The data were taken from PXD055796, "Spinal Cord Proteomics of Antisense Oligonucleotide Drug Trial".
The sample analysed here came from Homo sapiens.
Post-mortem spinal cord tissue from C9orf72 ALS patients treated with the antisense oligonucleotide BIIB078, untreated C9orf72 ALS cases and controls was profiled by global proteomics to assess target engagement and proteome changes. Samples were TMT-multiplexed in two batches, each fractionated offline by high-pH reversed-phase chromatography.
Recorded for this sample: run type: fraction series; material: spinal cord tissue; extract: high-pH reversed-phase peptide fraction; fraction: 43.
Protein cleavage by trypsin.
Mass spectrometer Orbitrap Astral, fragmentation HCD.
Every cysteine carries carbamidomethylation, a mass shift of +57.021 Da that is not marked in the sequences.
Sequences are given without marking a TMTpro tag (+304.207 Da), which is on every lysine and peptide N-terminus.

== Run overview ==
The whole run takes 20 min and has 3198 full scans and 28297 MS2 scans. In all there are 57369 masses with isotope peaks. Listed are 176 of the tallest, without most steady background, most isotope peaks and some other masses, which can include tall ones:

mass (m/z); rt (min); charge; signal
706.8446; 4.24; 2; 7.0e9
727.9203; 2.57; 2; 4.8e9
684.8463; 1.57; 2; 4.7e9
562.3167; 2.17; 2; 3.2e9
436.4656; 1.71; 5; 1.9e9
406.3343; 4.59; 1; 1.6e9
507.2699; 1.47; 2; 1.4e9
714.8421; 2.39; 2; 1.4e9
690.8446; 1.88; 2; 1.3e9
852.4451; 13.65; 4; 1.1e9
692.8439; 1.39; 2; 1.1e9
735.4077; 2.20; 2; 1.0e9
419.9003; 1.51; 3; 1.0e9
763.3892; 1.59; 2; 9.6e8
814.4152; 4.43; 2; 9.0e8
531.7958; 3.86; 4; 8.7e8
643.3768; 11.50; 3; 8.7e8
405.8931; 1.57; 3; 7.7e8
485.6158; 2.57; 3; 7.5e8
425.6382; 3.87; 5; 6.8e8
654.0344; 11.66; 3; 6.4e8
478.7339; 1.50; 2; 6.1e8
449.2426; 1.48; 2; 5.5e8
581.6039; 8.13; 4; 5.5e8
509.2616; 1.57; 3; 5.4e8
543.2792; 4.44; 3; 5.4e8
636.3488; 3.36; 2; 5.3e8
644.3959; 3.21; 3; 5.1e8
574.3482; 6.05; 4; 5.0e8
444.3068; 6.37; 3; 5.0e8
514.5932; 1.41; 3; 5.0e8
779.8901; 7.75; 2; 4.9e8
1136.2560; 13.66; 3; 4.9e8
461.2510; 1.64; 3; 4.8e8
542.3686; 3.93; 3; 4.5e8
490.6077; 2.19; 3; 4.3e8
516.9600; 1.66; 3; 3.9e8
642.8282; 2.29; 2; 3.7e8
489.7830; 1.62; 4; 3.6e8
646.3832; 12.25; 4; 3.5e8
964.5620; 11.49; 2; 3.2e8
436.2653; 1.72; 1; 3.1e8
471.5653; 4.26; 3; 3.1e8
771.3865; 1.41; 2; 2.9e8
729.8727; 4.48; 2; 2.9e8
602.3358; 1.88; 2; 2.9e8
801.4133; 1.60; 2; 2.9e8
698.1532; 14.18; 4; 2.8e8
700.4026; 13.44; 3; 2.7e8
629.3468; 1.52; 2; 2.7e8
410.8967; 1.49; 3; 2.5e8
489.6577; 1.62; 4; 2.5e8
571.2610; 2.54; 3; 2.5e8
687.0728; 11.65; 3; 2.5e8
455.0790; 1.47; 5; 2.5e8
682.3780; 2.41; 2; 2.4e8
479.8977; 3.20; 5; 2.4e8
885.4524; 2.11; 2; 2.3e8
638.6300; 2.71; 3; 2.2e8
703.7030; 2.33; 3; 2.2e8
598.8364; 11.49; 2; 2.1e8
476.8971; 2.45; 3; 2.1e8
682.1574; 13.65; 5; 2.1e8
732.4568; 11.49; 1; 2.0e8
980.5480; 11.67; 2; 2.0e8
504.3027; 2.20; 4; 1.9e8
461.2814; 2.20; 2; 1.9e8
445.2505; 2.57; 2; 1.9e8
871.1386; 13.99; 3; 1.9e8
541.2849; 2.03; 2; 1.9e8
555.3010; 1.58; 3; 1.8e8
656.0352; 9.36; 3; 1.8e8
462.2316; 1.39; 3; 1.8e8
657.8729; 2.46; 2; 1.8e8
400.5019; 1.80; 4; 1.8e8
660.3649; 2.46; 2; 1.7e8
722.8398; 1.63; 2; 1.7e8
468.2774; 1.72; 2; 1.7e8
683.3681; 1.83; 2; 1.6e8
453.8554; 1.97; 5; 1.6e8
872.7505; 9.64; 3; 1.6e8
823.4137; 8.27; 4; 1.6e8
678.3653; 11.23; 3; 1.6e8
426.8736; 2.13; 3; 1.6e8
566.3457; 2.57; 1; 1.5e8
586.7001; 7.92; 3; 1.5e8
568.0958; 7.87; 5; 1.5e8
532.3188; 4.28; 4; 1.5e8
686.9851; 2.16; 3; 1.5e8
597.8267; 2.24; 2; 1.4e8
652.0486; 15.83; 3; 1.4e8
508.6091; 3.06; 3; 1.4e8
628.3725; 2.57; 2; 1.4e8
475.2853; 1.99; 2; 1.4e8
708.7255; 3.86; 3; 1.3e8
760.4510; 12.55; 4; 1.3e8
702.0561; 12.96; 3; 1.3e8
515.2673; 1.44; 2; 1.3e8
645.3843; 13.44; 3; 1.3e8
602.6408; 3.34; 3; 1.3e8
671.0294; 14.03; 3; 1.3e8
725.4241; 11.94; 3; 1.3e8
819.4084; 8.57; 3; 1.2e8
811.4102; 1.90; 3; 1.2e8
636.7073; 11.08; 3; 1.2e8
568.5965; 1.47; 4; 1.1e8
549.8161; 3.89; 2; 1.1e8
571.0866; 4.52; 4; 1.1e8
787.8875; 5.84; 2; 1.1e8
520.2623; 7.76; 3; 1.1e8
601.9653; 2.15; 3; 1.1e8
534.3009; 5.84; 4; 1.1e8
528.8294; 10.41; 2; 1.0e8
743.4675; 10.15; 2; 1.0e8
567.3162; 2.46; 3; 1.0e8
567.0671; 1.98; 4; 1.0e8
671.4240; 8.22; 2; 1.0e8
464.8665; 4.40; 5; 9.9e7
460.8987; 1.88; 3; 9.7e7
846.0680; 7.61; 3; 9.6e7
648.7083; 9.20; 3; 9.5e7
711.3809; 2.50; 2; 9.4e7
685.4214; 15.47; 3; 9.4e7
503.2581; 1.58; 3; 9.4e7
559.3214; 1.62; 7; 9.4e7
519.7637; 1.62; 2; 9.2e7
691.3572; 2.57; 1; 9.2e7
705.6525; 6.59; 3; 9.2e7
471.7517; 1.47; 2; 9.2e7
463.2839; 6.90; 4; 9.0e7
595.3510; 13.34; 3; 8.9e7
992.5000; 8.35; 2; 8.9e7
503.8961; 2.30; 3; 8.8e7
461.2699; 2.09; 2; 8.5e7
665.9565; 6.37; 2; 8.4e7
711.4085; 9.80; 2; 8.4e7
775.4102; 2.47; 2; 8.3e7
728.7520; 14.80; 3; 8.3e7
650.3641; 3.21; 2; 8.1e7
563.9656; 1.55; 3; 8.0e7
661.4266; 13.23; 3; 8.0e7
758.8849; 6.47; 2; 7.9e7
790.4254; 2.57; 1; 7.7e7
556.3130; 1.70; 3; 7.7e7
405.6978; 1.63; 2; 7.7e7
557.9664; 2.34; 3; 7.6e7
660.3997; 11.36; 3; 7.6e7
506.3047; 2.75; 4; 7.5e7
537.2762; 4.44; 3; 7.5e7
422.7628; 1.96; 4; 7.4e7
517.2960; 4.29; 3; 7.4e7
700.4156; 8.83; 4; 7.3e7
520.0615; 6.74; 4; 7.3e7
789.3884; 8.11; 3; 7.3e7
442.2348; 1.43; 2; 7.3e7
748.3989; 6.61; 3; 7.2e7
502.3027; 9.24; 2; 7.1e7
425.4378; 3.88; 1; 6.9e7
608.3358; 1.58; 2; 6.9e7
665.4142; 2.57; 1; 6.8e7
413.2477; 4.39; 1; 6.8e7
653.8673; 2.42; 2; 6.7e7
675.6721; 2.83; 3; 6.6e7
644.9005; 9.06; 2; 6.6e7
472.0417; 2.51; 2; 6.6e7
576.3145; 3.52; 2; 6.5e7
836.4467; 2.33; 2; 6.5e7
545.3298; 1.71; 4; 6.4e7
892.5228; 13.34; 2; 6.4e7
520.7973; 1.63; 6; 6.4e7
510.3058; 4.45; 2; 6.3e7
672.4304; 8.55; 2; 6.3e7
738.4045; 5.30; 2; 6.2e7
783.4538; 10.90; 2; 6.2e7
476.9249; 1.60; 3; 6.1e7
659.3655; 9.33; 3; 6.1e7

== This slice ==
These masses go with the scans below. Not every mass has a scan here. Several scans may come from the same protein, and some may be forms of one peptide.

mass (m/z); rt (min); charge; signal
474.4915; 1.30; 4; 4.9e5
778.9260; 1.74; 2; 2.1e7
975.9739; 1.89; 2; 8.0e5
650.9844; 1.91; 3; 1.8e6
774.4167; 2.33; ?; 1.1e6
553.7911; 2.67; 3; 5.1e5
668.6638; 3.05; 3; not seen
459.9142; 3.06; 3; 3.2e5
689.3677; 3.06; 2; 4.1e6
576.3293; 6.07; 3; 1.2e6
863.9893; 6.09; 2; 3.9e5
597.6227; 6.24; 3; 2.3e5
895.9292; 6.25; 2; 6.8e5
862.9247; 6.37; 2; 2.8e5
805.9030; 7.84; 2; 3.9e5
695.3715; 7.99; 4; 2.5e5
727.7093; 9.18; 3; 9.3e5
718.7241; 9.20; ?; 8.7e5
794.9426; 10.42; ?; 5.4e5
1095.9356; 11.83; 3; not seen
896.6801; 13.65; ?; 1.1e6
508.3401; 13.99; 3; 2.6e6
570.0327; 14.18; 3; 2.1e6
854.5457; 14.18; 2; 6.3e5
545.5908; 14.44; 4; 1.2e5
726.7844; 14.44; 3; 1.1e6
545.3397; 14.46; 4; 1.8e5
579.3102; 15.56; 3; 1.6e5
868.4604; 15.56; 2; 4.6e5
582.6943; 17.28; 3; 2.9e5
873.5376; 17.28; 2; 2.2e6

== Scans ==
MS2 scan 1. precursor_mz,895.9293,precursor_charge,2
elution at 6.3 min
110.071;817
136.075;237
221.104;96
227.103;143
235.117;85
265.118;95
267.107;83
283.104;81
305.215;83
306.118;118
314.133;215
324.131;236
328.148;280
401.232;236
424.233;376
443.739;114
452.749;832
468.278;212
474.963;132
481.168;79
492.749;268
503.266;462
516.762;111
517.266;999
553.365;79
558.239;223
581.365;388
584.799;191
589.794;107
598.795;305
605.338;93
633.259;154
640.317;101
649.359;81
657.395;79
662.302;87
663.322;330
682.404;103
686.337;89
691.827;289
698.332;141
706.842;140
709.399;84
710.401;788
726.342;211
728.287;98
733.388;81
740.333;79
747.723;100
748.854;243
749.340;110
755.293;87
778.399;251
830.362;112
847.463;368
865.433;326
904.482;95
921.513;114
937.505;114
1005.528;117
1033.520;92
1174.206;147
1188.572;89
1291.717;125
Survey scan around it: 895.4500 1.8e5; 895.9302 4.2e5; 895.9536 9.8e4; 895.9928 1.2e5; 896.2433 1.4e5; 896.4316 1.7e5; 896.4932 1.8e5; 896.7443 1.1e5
Peptide call: YLEHGEYEGNLY - 99%
From: MAGUK p55 subfamily member 2 (MPP2, Q14168) (or a close relative)
What each peak is: 110.07 imm. H, 136.08 imm. Y, 267.11 EH internal, 305.22 cleaved tag, 306.12 EHG-H2O internal, 324.13 EHG internal, 468.28 b1, 517.27 b6^2+, 553.37 a2, 581.37 b2, 589.79 b7-H2O^2+, 598.80 b7^2+, 662.30 y11^2+, 663.32 b8^2+, 682.40 a3, 691.83 b9^2+, 710.40 b3, 740.33 y6-H2O, 748.85 b10^2+, 847.46 b4, 904.48 b5, 1005.53 a6, 1033.52 b6

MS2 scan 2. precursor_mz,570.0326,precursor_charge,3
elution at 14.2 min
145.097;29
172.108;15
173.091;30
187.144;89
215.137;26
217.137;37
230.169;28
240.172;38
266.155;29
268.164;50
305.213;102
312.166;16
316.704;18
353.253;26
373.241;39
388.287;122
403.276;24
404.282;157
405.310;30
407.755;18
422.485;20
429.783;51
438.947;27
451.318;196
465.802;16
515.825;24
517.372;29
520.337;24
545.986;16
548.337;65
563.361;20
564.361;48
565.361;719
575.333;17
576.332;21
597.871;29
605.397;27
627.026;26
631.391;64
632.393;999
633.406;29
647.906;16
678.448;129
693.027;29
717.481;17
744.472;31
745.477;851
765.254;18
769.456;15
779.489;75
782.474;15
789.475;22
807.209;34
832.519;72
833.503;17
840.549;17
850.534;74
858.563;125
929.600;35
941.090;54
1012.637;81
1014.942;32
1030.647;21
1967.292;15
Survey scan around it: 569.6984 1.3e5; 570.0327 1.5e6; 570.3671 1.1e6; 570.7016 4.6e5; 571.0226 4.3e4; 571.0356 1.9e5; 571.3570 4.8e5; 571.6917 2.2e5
Peptide call: VLDIIATINK - 99%
From: Beta-hexosaminidase subunit beta (HEXB, P07686)
What each peak is: 145.10 AT-CO internal, 173.09 AT internal, 187.14 TI-CO internal, 215.14 TI internal, 305.21 cleaved tag, 404.28 b1, 451.32 y1, 517.37 b2, 548.34 y2-NH3, 564.36 prec-NH3^3+, 565.36 y2, 632.39 b3, 678.45 y3, 717.48 a4, 745.48 b4, 779.49 y4, 832.52 y5-H2O, 833.50 y5-NH3, 840.55 b5-H2O, 850.53 y5, 858.56 b5, 929.60 b6, 1012.64 b7-H2O, 1030.65 b7

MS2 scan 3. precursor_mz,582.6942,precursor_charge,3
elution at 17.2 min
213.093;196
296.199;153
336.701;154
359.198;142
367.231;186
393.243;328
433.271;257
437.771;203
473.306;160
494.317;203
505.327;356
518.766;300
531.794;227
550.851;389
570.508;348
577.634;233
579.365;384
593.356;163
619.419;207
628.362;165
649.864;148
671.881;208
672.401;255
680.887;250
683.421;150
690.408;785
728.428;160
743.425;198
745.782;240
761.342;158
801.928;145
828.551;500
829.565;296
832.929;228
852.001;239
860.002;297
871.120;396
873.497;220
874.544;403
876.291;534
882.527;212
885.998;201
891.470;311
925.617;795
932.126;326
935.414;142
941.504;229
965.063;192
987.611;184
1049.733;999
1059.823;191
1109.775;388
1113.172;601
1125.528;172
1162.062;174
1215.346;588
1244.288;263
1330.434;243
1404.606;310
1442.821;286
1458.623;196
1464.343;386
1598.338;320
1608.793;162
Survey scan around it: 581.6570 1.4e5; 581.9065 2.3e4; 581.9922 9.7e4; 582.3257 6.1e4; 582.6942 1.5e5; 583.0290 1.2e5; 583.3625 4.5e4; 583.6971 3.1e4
Peptide call: GALGSIALLGLVGTTV - 85%
From: Glutathione S-transferase 3, mitochondrial (MGST3, O14880)
What each peak is: 359.20 y4-H2O, 433.27 b2, 628.36 y7-H2O, 672.40 b5-H2O, 690.41 b5, 874.54 b7, 987.61 b8

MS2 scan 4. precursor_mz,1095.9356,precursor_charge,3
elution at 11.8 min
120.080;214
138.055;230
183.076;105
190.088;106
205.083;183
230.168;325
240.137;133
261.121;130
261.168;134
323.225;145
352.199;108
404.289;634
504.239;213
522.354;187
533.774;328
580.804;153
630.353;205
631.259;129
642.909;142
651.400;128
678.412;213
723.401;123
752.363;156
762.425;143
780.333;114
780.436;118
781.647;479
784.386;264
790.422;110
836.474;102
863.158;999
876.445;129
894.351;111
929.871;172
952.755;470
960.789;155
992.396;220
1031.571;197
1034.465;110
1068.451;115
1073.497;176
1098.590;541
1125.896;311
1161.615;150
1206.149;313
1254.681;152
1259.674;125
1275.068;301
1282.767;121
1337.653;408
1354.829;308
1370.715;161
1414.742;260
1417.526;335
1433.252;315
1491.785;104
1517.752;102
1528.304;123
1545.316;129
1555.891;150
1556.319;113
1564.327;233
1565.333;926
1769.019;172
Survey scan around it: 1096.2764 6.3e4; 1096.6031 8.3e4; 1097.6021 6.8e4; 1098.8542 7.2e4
Peptide call: VQEEQIEVEETIEAAKAEEAK - 90%
From: Neurofilament light polypeptide (NEFL, P07196)
What each peak is: 404.29 b1, 522.35 y2, 651.40 y3, 762.43 y4-H2O, 780.44 y4, 790.42 b4, 1031.57 b6, 1259.67 b8, 1354.83 y7, 1370.72 b9-H2O, 1433.25 y20-NH3^2+, 1517.75 b10, 1769.02 y11

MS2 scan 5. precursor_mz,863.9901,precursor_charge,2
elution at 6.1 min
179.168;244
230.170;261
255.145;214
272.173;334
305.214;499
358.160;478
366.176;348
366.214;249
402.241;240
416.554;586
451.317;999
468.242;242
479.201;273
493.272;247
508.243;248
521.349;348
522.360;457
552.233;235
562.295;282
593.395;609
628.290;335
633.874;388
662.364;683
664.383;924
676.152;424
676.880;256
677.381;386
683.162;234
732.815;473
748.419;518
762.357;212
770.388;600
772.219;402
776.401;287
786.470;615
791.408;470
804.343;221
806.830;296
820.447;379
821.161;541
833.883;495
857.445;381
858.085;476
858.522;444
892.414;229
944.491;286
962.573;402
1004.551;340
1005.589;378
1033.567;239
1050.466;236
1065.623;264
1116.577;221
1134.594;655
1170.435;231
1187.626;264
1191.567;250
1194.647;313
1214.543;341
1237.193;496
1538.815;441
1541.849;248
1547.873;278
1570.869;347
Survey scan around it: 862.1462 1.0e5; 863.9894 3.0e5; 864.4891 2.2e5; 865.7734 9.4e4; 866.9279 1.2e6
Peptide call: EVEETIEAAK - 99%
From: Neurofilament light polypeptide (NEFL, P07196)
What each peak is: 305.21 cleaved tag, 358.16 VEE internal, 451.32 y1, 522.36 y2, 593.40 y3, 662.36 b3, 791.41 b4, 1065.62 y7, 1116.58 b7-H2O, 1134.59 b7, 1187.63 b8-H2O, 1194.65 y8

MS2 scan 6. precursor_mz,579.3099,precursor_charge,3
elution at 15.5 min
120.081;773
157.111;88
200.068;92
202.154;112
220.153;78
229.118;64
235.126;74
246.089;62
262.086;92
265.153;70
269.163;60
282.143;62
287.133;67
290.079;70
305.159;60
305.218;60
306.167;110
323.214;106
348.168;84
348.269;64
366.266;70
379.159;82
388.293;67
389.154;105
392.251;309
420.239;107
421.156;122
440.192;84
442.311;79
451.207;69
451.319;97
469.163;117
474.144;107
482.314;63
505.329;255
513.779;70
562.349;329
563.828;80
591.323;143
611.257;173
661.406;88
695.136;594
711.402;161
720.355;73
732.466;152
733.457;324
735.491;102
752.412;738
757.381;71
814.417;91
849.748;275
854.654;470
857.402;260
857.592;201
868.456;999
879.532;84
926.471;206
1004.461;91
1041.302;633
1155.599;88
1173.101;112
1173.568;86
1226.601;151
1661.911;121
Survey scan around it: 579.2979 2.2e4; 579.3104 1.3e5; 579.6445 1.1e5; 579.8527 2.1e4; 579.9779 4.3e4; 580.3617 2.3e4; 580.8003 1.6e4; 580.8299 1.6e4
Peptide call: SIINFFVECFR - 95%
From: A-type potassium channel modulatory protein DPP6 (DPP6, P42658)
What each peak is: 120.08 imm. F, 157.11 y1-H2O, 305.16 y2-NH3, 305.22 cleaved tag, 392.25 b1, 505.33 b2, 611.26 y4, 732.47 b4, 857.40 y6, 879.53 b5, 1004.46 y7

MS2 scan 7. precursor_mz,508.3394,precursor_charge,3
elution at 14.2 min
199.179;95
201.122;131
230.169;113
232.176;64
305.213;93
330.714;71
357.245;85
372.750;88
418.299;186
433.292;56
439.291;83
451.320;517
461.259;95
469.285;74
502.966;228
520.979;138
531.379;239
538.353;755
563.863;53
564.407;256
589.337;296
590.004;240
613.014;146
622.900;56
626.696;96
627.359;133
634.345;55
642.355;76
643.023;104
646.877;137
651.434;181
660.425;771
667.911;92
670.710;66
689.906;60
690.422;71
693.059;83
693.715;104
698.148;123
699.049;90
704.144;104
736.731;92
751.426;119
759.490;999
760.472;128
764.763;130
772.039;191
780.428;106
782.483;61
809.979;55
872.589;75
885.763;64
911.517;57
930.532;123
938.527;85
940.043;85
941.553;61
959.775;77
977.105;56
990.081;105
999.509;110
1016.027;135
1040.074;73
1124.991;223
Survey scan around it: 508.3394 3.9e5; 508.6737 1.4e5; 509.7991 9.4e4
Peptide call: LLEVLISK - 99%
From: Protein FAM13A (FAM13A, O94988) (or a close relative)
What each peak is: 305.21 cleaved tag, 418.30 b1, 451.32 y1, 531.38 b2, 538.35 y2, 651.43 y3, 660.43 b3, 759.49 b4, 872.59 b5

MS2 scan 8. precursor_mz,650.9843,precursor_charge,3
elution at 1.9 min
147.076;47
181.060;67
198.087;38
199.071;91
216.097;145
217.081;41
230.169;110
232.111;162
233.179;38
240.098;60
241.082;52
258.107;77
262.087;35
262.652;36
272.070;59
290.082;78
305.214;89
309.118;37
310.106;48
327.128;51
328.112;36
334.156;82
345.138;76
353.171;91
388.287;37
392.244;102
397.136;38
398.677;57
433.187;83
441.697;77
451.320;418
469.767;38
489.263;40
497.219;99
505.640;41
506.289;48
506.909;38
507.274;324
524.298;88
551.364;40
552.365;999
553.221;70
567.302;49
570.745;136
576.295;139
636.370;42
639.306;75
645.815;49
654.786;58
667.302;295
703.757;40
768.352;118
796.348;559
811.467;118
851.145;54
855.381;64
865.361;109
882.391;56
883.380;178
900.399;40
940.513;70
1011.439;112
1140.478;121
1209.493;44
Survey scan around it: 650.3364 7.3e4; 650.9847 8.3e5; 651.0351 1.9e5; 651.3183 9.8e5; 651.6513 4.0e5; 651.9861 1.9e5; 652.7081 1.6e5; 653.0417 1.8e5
Peptide call: SDCESQECVTK - 99%
From: LanC-like protein 2 (LANCL2, Q9NS86)
What each peak is: 198.09 SQ-H2O internal, 199.07 ES-H2O internal, 216.10 SQ internal, 217.08 ES internal, 240.10 QE-H2O internal, 258.11 QE internal, 262.09 CE-CO internal, 272.07 CE-H2O internal, 290.08 CE internal, 305.21 cleaved tag, 327.13 ESQ-H2O internal, 345.14 ESQ internal, 392.24 b1, 451.32 y1, 489.26 b2-H2O, 507.27 b2, 552.37 y2, 639.31 a3, 667.30 b3, 768.35 a4, 796.35 b4, 811.47 y4, 855.38 a5, 865.36 b5-H2O, 883.38 b5, 940.51 y5, 1011.44 b6, 1140.48 b7

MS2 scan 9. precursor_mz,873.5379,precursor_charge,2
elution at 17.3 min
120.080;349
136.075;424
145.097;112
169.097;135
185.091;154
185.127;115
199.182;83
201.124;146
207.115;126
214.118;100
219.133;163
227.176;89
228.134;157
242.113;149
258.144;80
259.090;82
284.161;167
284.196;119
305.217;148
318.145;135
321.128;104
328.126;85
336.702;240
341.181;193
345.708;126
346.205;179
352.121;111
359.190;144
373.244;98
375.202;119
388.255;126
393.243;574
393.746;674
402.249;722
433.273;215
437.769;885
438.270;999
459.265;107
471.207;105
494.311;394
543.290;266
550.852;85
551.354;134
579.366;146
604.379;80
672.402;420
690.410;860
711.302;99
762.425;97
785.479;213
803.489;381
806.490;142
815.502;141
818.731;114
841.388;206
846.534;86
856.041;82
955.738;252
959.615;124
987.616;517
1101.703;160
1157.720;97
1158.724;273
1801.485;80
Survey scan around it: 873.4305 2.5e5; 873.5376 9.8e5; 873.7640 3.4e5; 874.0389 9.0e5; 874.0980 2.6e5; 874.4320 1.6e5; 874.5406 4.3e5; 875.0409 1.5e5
The same neutral mass as scan 3, in a different charge state and at about the same time. Recurring here: scan 3's b2, b5 and b8.
Peptide call: GALGSIALLGLVGTTV - 90%
From: Glutathione S-transferase 3, mitochondrial (MGST3, O14880)
What each peak is: 201.12 y2-H2O, 219.13 y2, 258.14 LGS internal, 284.20 LLG internal, 305.22 cleaved tag, 359.19 y4-H2O, 433.27 b2, 672.40 b5-H2O, 690.41 b5, 785.48 b6-H2O, 803.49 b6, 959.62 a8, 987.62 b8, 1157.72 b10

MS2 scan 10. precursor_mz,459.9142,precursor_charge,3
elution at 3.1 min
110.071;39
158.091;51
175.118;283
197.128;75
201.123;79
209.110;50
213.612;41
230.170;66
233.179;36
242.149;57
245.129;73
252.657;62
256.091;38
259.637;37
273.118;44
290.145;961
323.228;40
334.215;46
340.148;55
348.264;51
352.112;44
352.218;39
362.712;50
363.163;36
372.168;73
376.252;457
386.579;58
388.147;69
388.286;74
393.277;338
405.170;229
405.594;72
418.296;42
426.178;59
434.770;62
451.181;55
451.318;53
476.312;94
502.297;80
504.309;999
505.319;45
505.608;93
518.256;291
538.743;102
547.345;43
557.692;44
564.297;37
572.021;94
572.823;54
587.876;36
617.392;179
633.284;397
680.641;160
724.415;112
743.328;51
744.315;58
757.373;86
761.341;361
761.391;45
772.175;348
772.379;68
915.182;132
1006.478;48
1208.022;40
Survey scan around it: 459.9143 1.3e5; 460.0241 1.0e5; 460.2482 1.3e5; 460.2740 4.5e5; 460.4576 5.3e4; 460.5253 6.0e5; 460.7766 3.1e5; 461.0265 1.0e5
Peptide call: AQLQDLN[+0.9840]DR - 99%
From: Neurofilament light polypeptide (NEFL, P07196)
What each peak is: 158.09 y1-NH3, 175.12 y1, 242.15 QL internal, 273.12 y2-NH3, 290.15 y2, 372.17 y6-H2O^2+, 376.25 b1, 388.15 y3-NH3, 405.17 y3, 476.31 a2, 504.31 b2, 518.26 y4, 617.39 b3, 633.28 y5, 743.33 y6-H2O, 744.32 y6-NH3, 761.34 y6

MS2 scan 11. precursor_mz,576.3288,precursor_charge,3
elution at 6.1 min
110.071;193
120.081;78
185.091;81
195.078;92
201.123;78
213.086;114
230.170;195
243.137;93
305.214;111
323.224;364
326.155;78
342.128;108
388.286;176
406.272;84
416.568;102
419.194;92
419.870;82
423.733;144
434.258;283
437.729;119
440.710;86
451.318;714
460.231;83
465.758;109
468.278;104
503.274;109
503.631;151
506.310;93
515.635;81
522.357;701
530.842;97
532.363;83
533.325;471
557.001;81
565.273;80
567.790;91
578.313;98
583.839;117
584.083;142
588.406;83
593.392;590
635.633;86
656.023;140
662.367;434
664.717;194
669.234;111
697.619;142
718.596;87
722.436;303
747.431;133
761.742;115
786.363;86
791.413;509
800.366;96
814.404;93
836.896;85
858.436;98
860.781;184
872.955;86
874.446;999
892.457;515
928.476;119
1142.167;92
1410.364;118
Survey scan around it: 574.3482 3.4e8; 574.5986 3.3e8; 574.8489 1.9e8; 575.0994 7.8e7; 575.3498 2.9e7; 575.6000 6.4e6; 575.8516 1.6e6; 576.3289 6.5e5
The same neutral mass as scan 5, in a different charge state and at about the same time. The peaks in common include that scan's b3, b4, y1, y2 and y3.
Peptide call: EVEETIEAAK - 99%
From: Neurofilament light polypeptide (NEFL, P07196)
What each peak is: 305.21 cleaved tag, 434.26 b1, 451.32 y1, 522.36 y2, 533.33 b2, 593.39 y3, 662.37 b3, 722.44 y4, 791.41 b4, 874.45 b5-H2O, 892.46 b5

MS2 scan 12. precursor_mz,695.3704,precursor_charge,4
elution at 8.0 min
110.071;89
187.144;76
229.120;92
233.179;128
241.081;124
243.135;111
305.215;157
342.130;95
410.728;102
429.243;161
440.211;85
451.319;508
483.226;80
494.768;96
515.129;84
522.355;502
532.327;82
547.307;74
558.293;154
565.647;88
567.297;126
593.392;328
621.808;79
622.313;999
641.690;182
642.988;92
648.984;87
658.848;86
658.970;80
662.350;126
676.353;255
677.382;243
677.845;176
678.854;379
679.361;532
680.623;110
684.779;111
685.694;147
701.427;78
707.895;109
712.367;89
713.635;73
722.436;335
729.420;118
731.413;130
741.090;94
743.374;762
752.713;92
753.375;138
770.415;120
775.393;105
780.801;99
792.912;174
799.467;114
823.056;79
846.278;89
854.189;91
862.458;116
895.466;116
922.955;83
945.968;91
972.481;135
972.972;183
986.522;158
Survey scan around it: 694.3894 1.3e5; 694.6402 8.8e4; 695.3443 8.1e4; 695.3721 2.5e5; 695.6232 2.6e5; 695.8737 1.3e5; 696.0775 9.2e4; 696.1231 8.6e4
Relative to scan 5, the neutral mass is about 1051.49 Da heavier. Recurring here: scan 5's y1, y2 and y3.
Peptide call: TSHVQEEQIEVEETIEAAK - 99%
From: Neurofilament light polypeptide (NEFL, P07196)
What each peak is: 110.07 imm. H, 243.14 IE internal, 305.22 cleaved tag, 429.24 b5^2+, 451.32 y1, 522.36 y2, 593.39 y3, 622.31 b8^2+, 678.85 b9^2+, 679.36 b9^2+ iso1, 701.43 a4, 722.44 y4, 729.42 b4, 743.37 b10^2+, 792.91 b11^2+, 972.48 b14^2+, 986.52 b6

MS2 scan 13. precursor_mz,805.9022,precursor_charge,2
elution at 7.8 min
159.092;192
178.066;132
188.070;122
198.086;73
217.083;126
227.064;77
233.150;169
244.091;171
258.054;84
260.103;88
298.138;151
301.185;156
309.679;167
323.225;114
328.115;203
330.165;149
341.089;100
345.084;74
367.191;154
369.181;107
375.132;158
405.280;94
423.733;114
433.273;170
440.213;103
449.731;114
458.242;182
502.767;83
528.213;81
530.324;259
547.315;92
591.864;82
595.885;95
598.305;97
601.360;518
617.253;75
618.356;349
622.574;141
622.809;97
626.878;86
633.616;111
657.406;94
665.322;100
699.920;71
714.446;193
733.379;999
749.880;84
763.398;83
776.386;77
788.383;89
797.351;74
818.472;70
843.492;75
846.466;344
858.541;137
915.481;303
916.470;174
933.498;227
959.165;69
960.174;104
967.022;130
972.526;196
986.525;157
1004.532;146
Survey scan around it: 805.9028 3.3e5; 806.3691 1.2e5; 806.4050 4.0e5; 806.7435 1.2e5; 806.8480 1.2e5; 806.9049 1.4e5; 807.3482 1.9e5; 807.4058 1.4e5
Peptide call: QNADISAMQDTI - 99%
From: Neurofilament light polypeptide (NEFL, P07196)
What each peak is: 233.15 y2, 330.17 y3-H2O, 375.13 MQD internal, 405.28 a1, 433.27 b1, 547.32 b2, 618.36 b3, 733.38 b4, 818.47 a5, 846.47 b5, 915.48 b6-H2O, 916.47 b6-NH3, 933.50 b6, 986.53 b7-H2O, 1004.53 b7

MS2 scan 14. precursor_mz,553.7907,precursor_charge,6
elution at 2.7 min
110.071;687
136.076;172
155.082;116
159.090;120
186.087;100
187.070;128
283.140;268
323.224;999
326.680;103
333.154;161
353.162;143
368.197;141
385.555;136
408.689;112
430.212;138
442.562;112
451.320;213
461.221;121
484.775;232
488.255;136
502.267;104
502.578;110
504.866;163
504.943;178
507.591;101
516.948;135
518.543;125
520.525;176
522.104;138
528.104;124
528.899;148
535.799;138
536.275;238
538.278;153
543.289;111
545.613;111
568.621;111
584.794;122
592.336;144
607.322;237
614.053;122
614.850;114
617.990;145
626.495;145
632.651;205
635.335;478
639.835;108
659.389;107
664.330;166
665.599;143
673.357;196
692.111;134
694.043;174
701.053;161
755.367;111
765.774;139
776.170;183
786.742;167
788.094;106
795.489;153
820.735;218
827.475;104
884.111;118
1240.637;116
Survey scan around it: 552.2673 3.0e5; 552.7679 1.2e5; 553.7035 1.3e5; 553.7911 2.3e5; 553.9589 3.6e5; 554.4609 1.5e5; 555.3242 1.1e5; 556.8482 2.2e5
Peptide call: not identified

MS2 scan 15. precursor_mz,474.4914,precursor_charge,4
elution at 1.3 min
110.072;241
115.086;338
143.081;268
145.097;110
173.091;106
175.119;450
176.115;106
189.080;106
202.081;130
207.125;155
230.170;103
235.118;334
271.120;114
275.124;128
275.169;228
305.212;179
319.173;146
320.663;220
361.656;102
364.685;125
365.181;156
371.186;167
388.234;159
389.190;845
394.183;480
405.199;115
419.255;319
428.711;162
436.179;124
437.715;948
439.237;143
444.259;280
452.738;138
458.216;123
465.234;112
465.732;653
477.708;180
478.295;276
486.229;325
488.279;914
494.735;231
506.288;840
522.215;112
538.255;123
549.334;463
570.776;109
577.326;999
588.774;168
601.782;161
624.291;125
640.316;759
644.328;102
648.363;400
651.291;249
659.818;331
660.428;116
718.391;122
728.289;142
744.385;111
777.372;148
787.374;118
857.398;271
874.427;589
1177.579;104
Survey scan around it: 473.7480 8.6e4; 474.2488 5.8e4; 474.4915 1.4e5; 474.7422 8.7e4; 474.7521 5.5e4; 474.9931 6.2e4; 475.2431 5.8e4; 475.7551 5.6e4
Peptide call: GGSAAATSNPHHDNVR - 99%
From: Mitochondrial fission factor (MFF, Q9GZY8)
What each peak is: 110.07 imm. H, 115.09 AA-CO internal, 143.08 AA internal, 145.10 AT-CO internal, 173.09 AT internal, 175.12 y1, 202.08 SN internal, 207.13 PH-CO internal, 235.12 PH internal, 275.12 HH internal, 305.21 cleaved tag, 320.66 y5^2+, 388.23 y3, 389.19 y6^2+, 419.26 b2, 428.71 y7-H2O^2+, 437.72 y7^2+, 478.30 a3, 486.23 y4-NH3, 488.28 b3-H2O, 494.74 y8^2+, 506.29 b3, 538.26 y9^2+, 549.33 a4, 577.33 b4, 588.77 y10^2+, 624.29 y11^2+, 640.32 y5, 648.36 b5, 651.29 y12-NH3^2+, 659.82 y12^2+, 777.37 y6, 857.40 y7-NH3, 874.43 y7

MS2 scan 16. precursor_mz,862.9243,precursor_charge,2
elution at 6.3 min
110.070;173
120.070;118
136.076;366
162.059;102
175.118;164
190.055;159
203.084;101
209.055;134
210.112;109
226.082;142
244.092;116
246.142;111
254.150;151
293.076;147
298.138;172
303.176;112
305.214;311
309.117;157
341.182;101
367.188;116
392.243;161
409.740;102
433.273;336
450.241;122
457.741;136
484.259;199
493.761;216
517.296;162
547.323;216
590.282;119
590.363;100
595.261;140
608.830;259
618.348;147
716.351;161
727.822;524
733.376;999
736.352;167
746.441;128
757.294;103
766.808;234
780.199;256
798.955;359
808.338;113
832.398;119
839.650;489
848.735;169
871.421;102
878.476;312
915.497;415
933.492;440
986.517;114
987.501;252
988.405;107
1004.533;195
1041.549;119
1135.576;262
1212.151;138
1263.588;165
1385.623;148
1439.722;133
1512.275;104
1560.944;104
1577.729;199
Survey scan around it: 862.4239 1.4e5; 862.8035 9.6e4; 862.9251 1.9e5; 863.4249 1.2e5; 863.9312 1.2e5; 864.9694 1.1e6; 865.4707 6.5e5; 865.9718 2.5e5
Relative to scan 13, the neutral mass is about 114.04 Da heavier. Shared peaks include that scan's b1, b2, b3, b4, b6 and b7.
Peptide call: QNADISAMQDTIN - 99%
From: Neurofilament light polypeptide (NEFL, P07196)
What each peak is: 246.14 y2, 305.21 cleaved tag, 433.27 b1, 547.32 b2, 590.28 y5, 590.36 a3, 618.35 b3, 716.35 b4-NH3, 733.38 b4, 915.50 b6-H2O, 933.49 b6, 986.52 b7-H2O, 987.50 b7-NH3, 1004.53 b7, 1135.58 b8

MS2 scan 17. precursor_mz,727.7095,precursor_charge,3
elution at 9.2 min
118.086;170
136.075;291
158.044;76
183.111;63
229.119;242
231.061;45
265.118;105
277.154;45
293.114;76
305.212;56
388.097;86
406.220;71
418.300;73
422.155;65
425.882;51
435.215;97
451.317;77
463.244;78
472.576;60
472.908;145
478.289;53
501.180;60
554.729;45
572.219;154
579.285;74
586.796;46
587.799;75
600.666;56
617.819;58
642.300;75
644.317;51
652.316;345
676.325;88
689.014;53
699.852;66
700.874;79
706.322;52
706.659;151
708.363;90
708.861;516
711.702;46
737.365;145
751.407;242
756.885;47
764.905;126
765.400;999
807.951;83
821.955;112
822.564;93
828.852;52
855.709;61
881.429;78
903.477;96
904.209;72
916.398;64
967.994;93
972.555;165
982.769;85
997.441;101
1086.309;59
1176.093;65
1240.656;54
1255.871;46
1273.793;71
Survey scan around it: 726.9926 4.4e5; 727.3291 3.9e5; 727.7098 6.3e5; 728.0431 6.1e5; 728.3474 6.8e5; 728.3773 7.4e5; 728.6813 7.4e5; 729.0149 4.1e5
Peptide call: NAEFDRHELLIYEEV - 99%
From: MAGUK p55 subfamily member 2 (MPP2, Q14168)
What each peak is: 118.09 y1, 136.08 imm. Y, 229.12 y2-H2O, 265.12 YE-CO internal, 277.15 IY internal, 293.11 YE internal, 305.21 cleaved tag, 422.16 YEE internal, 579.29 b7-NH3^2+, 587.80 b7^2+, 652.32 y5, 699.85 b9-H2O^2+, 708.36 y11^2+, 708.86 b9^2+, 756.89 b10-NH3^2+, 765.40 y6, 881.43 b5, 903.48 b12^2+, 967.99 b13^2+

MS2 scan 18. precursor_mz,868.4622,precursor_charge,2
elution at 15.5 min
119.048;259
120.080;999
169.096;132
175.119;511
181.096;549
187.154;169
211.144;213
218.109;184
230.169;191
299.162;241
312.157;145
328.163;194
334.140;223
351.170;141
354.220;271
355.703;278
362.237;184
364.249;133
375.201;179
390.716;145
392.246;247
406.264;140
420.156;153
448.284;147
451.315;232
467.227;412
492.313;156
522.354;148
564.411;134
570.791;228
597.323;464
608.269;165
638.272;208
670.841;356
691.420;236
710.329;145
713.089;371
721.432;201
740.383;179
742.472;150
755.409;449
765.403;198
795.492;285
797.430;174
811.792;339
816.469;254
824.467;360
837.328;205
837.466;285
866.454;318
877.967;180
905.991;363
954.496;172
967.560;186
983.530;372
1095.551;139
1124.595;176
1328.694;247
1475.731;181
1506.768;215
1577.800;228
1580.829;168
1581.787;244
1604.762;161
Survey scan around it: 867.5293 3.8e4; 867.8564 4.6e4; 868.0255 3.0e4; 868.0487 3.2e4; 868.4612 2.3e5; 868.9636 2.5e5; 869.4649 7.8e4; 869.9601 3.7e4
Peptide call: SIINFFVECFR - 90%
From: A-type potassium channel modulatory protein DPP6 (DPP6, P42658)
What each peak is: 120.08 imm. F, 175.12 y1, 364.25 a1, 392.25 b1, 710.33 y5

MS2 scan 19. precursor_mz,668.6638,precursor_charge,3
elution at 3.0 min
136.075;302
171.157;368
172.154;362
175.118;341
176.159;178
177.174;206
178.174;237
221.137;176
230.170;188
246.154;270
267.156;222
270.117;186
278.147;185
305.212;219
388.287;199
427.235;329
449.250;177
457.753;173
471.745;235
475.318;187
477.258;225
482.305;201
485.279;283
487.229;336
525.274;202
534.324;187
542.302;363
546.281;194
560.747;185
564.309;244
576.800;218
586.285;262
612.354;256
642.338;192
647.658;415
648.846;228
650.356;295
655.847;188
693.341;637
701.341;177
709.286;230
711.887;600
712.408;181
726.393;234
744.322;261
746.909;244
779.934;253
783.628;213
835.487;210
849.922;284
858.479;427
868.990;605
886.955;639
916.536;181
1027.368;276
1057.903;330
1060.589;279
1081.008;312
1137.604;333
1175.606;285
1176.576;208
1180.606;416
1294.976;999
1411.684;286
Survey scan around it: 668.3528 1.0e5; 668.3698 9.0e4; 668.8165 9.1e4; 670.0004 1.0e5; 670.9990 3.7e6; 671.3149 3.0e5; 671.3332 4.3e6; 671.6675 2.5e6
Peptide call: GDSEPTPGCSGLGPGGVR - 90%
From: tRNA-splicing endonuclease subunit Sen15 (TSEN15, Q8WW01)
What each peak is: 175.12 y1, 305.21 cleaved tag, 477.26 b2, 485.28 y5, 525.27 y6-NH3, 542.30 y6, 546.28 b3-H2O, 693.34 b4, 712.41 y8

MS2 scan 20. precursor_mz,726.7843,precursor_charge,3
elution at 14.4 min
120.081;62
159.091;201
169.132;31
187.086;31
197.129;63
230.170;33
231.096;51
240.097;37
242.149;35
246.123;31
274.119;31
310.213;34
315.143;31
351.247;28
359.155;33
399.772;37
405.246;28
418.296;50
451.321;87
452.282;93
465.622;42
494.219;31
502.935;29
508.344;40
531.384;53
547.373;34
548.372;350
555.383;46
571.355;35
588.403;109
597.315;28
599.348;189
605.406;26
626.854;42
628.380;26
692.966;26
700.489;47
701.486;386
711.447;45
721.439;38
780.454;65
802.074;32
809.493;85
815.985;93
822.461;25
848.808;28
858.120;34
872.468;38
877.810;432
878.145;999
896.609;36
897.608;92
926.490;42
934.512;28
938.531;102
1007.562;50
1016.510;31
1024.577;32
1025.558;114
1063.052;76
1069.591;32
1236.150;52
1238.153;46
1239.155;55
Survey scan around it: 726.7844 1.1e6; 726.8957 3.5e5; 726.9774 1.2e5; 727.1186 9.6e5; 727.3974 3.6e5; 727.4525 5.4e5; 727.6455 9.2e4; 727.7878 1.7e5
Peptide call: ILGIPVIVTEQYPK - 99%
From: Isochorismatase domain-containing protein 1 (ISOC1, Q96CN7)
What each peak is: 310.21 IPV internal, 359.16 TEQ internal, 418.30 b1, 451.32 y1, 531.38 b2, 548.37 y2, 588.40 b3, 701.49 b4, 711.45 y3, 815.99 y12-NH3^2+, 822.46 y4-NH3, 897.61 b6, 1069.59 y6

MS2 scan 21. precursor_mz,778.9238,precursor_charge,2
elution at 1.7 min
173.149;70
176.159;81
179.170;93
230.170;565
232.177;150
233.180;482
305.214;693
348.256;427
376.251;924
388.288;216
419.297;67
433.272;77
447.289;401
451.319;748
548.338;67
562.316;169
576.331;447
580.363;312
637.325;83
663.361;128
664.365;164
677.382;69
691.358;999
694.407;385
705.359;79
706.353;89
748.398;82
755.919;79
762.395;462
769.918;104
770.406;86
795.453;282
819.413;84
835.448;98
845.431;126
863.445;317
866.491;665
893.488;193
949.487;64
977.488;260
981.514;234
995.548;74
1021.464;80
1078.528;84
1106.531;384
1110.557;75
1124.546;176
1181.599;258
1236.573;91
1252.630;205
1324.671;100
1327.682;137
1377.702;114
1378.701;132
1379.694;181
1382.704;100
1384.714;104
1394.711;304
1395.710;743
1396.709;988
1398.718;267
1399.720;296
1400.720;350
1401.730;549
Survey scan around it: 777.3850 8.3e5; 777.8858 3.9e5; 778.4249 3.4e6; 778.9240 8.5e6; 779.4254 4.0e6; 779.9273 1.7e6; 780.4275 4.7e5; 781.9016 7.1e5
Peptide call: AAEDATNEK - 99%
From: Neurofilament light polypeptide (NEFL, P07196)
What each peak is: 305.21 cleaved tag, 348.26 a1, 376.25 b1, 419.30 a2, 447.29 b2, 451.32 y1, 548.34 a3, 576.33 b3, 580.36 y2, 663.36 a4, 677.38 y3-NH3, 691.36 b4, 694.41 y3, 762.40 b5, 769.92 prec-H2O^2+, 770.41 prec-NH3^2+, 795.45 y4, 835.45 a6, 845.43 b6-H2O, 863.45 b6, 866.49 y5, 949.49 a7, 977.49 b7, 981.51 y6, 1078.53 a8, 1106.53 b8, 1110.56 y7, 1181.60 y8

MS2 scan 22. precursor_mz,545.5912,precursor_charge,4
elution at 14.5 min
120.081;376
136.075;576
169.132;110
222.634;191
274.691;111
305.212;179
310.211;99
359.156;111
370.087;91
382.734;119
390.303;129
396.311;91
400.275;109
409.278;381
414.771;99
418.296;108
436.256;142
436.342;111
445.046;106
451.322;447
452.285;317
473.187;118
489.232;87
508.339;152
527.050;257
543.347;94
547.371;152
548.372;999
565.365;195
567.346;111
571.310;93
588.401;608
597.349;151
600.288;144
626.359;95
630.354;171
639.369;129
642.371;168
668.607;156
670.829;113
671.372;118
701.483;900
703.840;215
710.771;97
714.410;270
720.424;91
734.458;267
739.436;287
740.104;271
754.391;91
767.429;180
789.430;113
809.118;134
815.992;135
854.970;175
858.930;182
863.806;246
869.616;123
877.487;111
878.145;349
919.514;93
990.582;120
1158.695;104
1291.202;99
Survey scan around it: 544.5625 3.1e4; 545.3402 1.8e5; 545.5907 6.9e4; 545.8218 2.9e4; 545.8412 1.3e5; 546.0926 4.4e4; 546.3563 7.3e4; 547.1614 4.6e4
Peptide call: ILGIPVIVTEQYPK with an M+1 precursor - 60%
From: Isochorismatase domain-containing protein 1 (ISOC1, Q96CN7), if the peptide is right
What each peak is: 136.08 imm. Y, 274.69 y2^2+, 305.21 cleaved tag, 310.21 IPV internal, 359.16 TEQ internal, 390.30 a1, 409.28 PVIV internal, 418.30 b1, 451.32 y1, 548.37 y2, 588.40 b3, 639.37 PVIVTE internal, 701.48 b4, 739.44 y10^2+

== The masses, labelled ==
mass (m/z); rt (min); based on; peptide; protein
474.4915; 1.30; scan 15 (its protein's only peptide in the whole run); GGSAAATSNPHHDNVR; MFF (rests on one peptide)
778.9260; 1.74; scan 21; AAEDATNEK; NEFL
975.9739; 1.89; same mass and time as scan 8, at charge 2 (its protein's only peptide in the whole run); SDCESQECVTK; LANCL2 (rests on one peptide)
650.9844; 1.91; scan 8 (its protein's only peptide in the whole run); SDCESQECVTK; LANCL2 (rests on one peptide)
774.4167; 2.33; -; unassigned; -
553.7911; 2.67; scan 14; unassigned; -
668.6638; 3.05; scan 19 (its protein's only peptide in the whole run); GDSEPTPGCSGLGPGGVR; TSEN15 (rests on one peptide)
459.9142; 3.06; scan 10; AQLQDLN[+0.9840]DR; NEFL
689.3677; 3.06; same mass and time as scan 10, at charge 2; AQLQDLN[+0.9840]DR; NEFL
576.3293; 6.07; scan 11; EVEETIEAAK; NEFL
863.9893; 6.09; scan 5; EVEETIEAAK; NEFL
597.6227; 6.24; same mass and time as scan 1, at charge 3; YLEHGEYEGNLY; MPP2 (or a close relative)
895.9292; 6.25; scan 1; YLEHGEYEGNLY; MPP2 (or a close relative)
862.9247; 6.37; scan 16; QNADISAMQDTIN; NEFL
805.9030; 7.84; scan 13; QNADISAMQDTI; NEFL
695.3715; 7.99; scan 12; TSHVQEEQIEVEETIEAAK; NEFL
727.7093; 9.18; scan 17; NAEFDRHELLIYEEV; MPP2
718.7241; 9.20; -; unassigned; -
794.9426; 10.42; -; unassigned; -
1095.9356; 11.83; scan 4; VQEEQIEVEETIEAAKAEEAK; NEFL
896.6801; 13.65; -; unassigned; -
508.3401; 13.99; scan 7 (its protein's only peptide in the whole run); LLEVLISK; FAM13A (or a close relative) (rests on one peptide)
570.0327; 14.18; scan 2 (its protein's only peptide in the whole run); VLDIIATINK; HEXB (rests on one peptide)
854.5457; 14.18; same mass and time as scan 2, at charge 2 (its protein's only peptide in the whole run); VLDIIATINK; HEXB (rests on one peptide)
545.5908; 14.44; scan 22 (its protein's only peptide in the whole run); ILGIPVIVTEQYPK with an M+1 precursor (uncertain); ISOC1, if the peptide is right (rests on one peptide)
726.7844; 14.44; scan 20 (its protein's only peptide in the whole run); ILGIPVIVTEQYPK; ISOC1 (rests on one peptide)
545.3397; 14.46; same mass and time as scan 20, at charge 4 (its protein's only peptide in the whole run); ILGIPVIVTEQYPK; ISOC1 (rests on one peptide)
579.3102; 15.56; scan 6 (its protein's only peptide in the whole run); SIINFFVECFR; DPP6 (rests on one peptide)
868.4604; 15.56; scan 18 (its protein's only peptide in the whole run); SIINFFVECFR; DPP6 (rests on one peptide)
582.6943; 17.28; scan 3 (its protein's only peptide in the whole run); GALGSIALLGLVGTTV; MGST3 (rests on one peptide)
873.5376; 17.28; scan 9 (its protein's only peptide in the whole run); GALGSIALLGLVGTTV; MGST3 (rests on one peptide)

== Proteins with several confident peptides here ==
- Scans 1 and 17: 2 peptides of MAGUK p55 subfamily member 2 (MPP2, Q14168). These scans cover residues 352-366 and 440-451 of its 576 residues. 1 of the peptides could also come from a close relative.
- Scans 4, 5, 10, 11, 12, 13, 16 and 21: 7 peptides of Neurofilament light polypeptide (NEFL, P07196). These scans cover residues 92-100, 149-157, 340-352 and 444-467 of its 543 residues.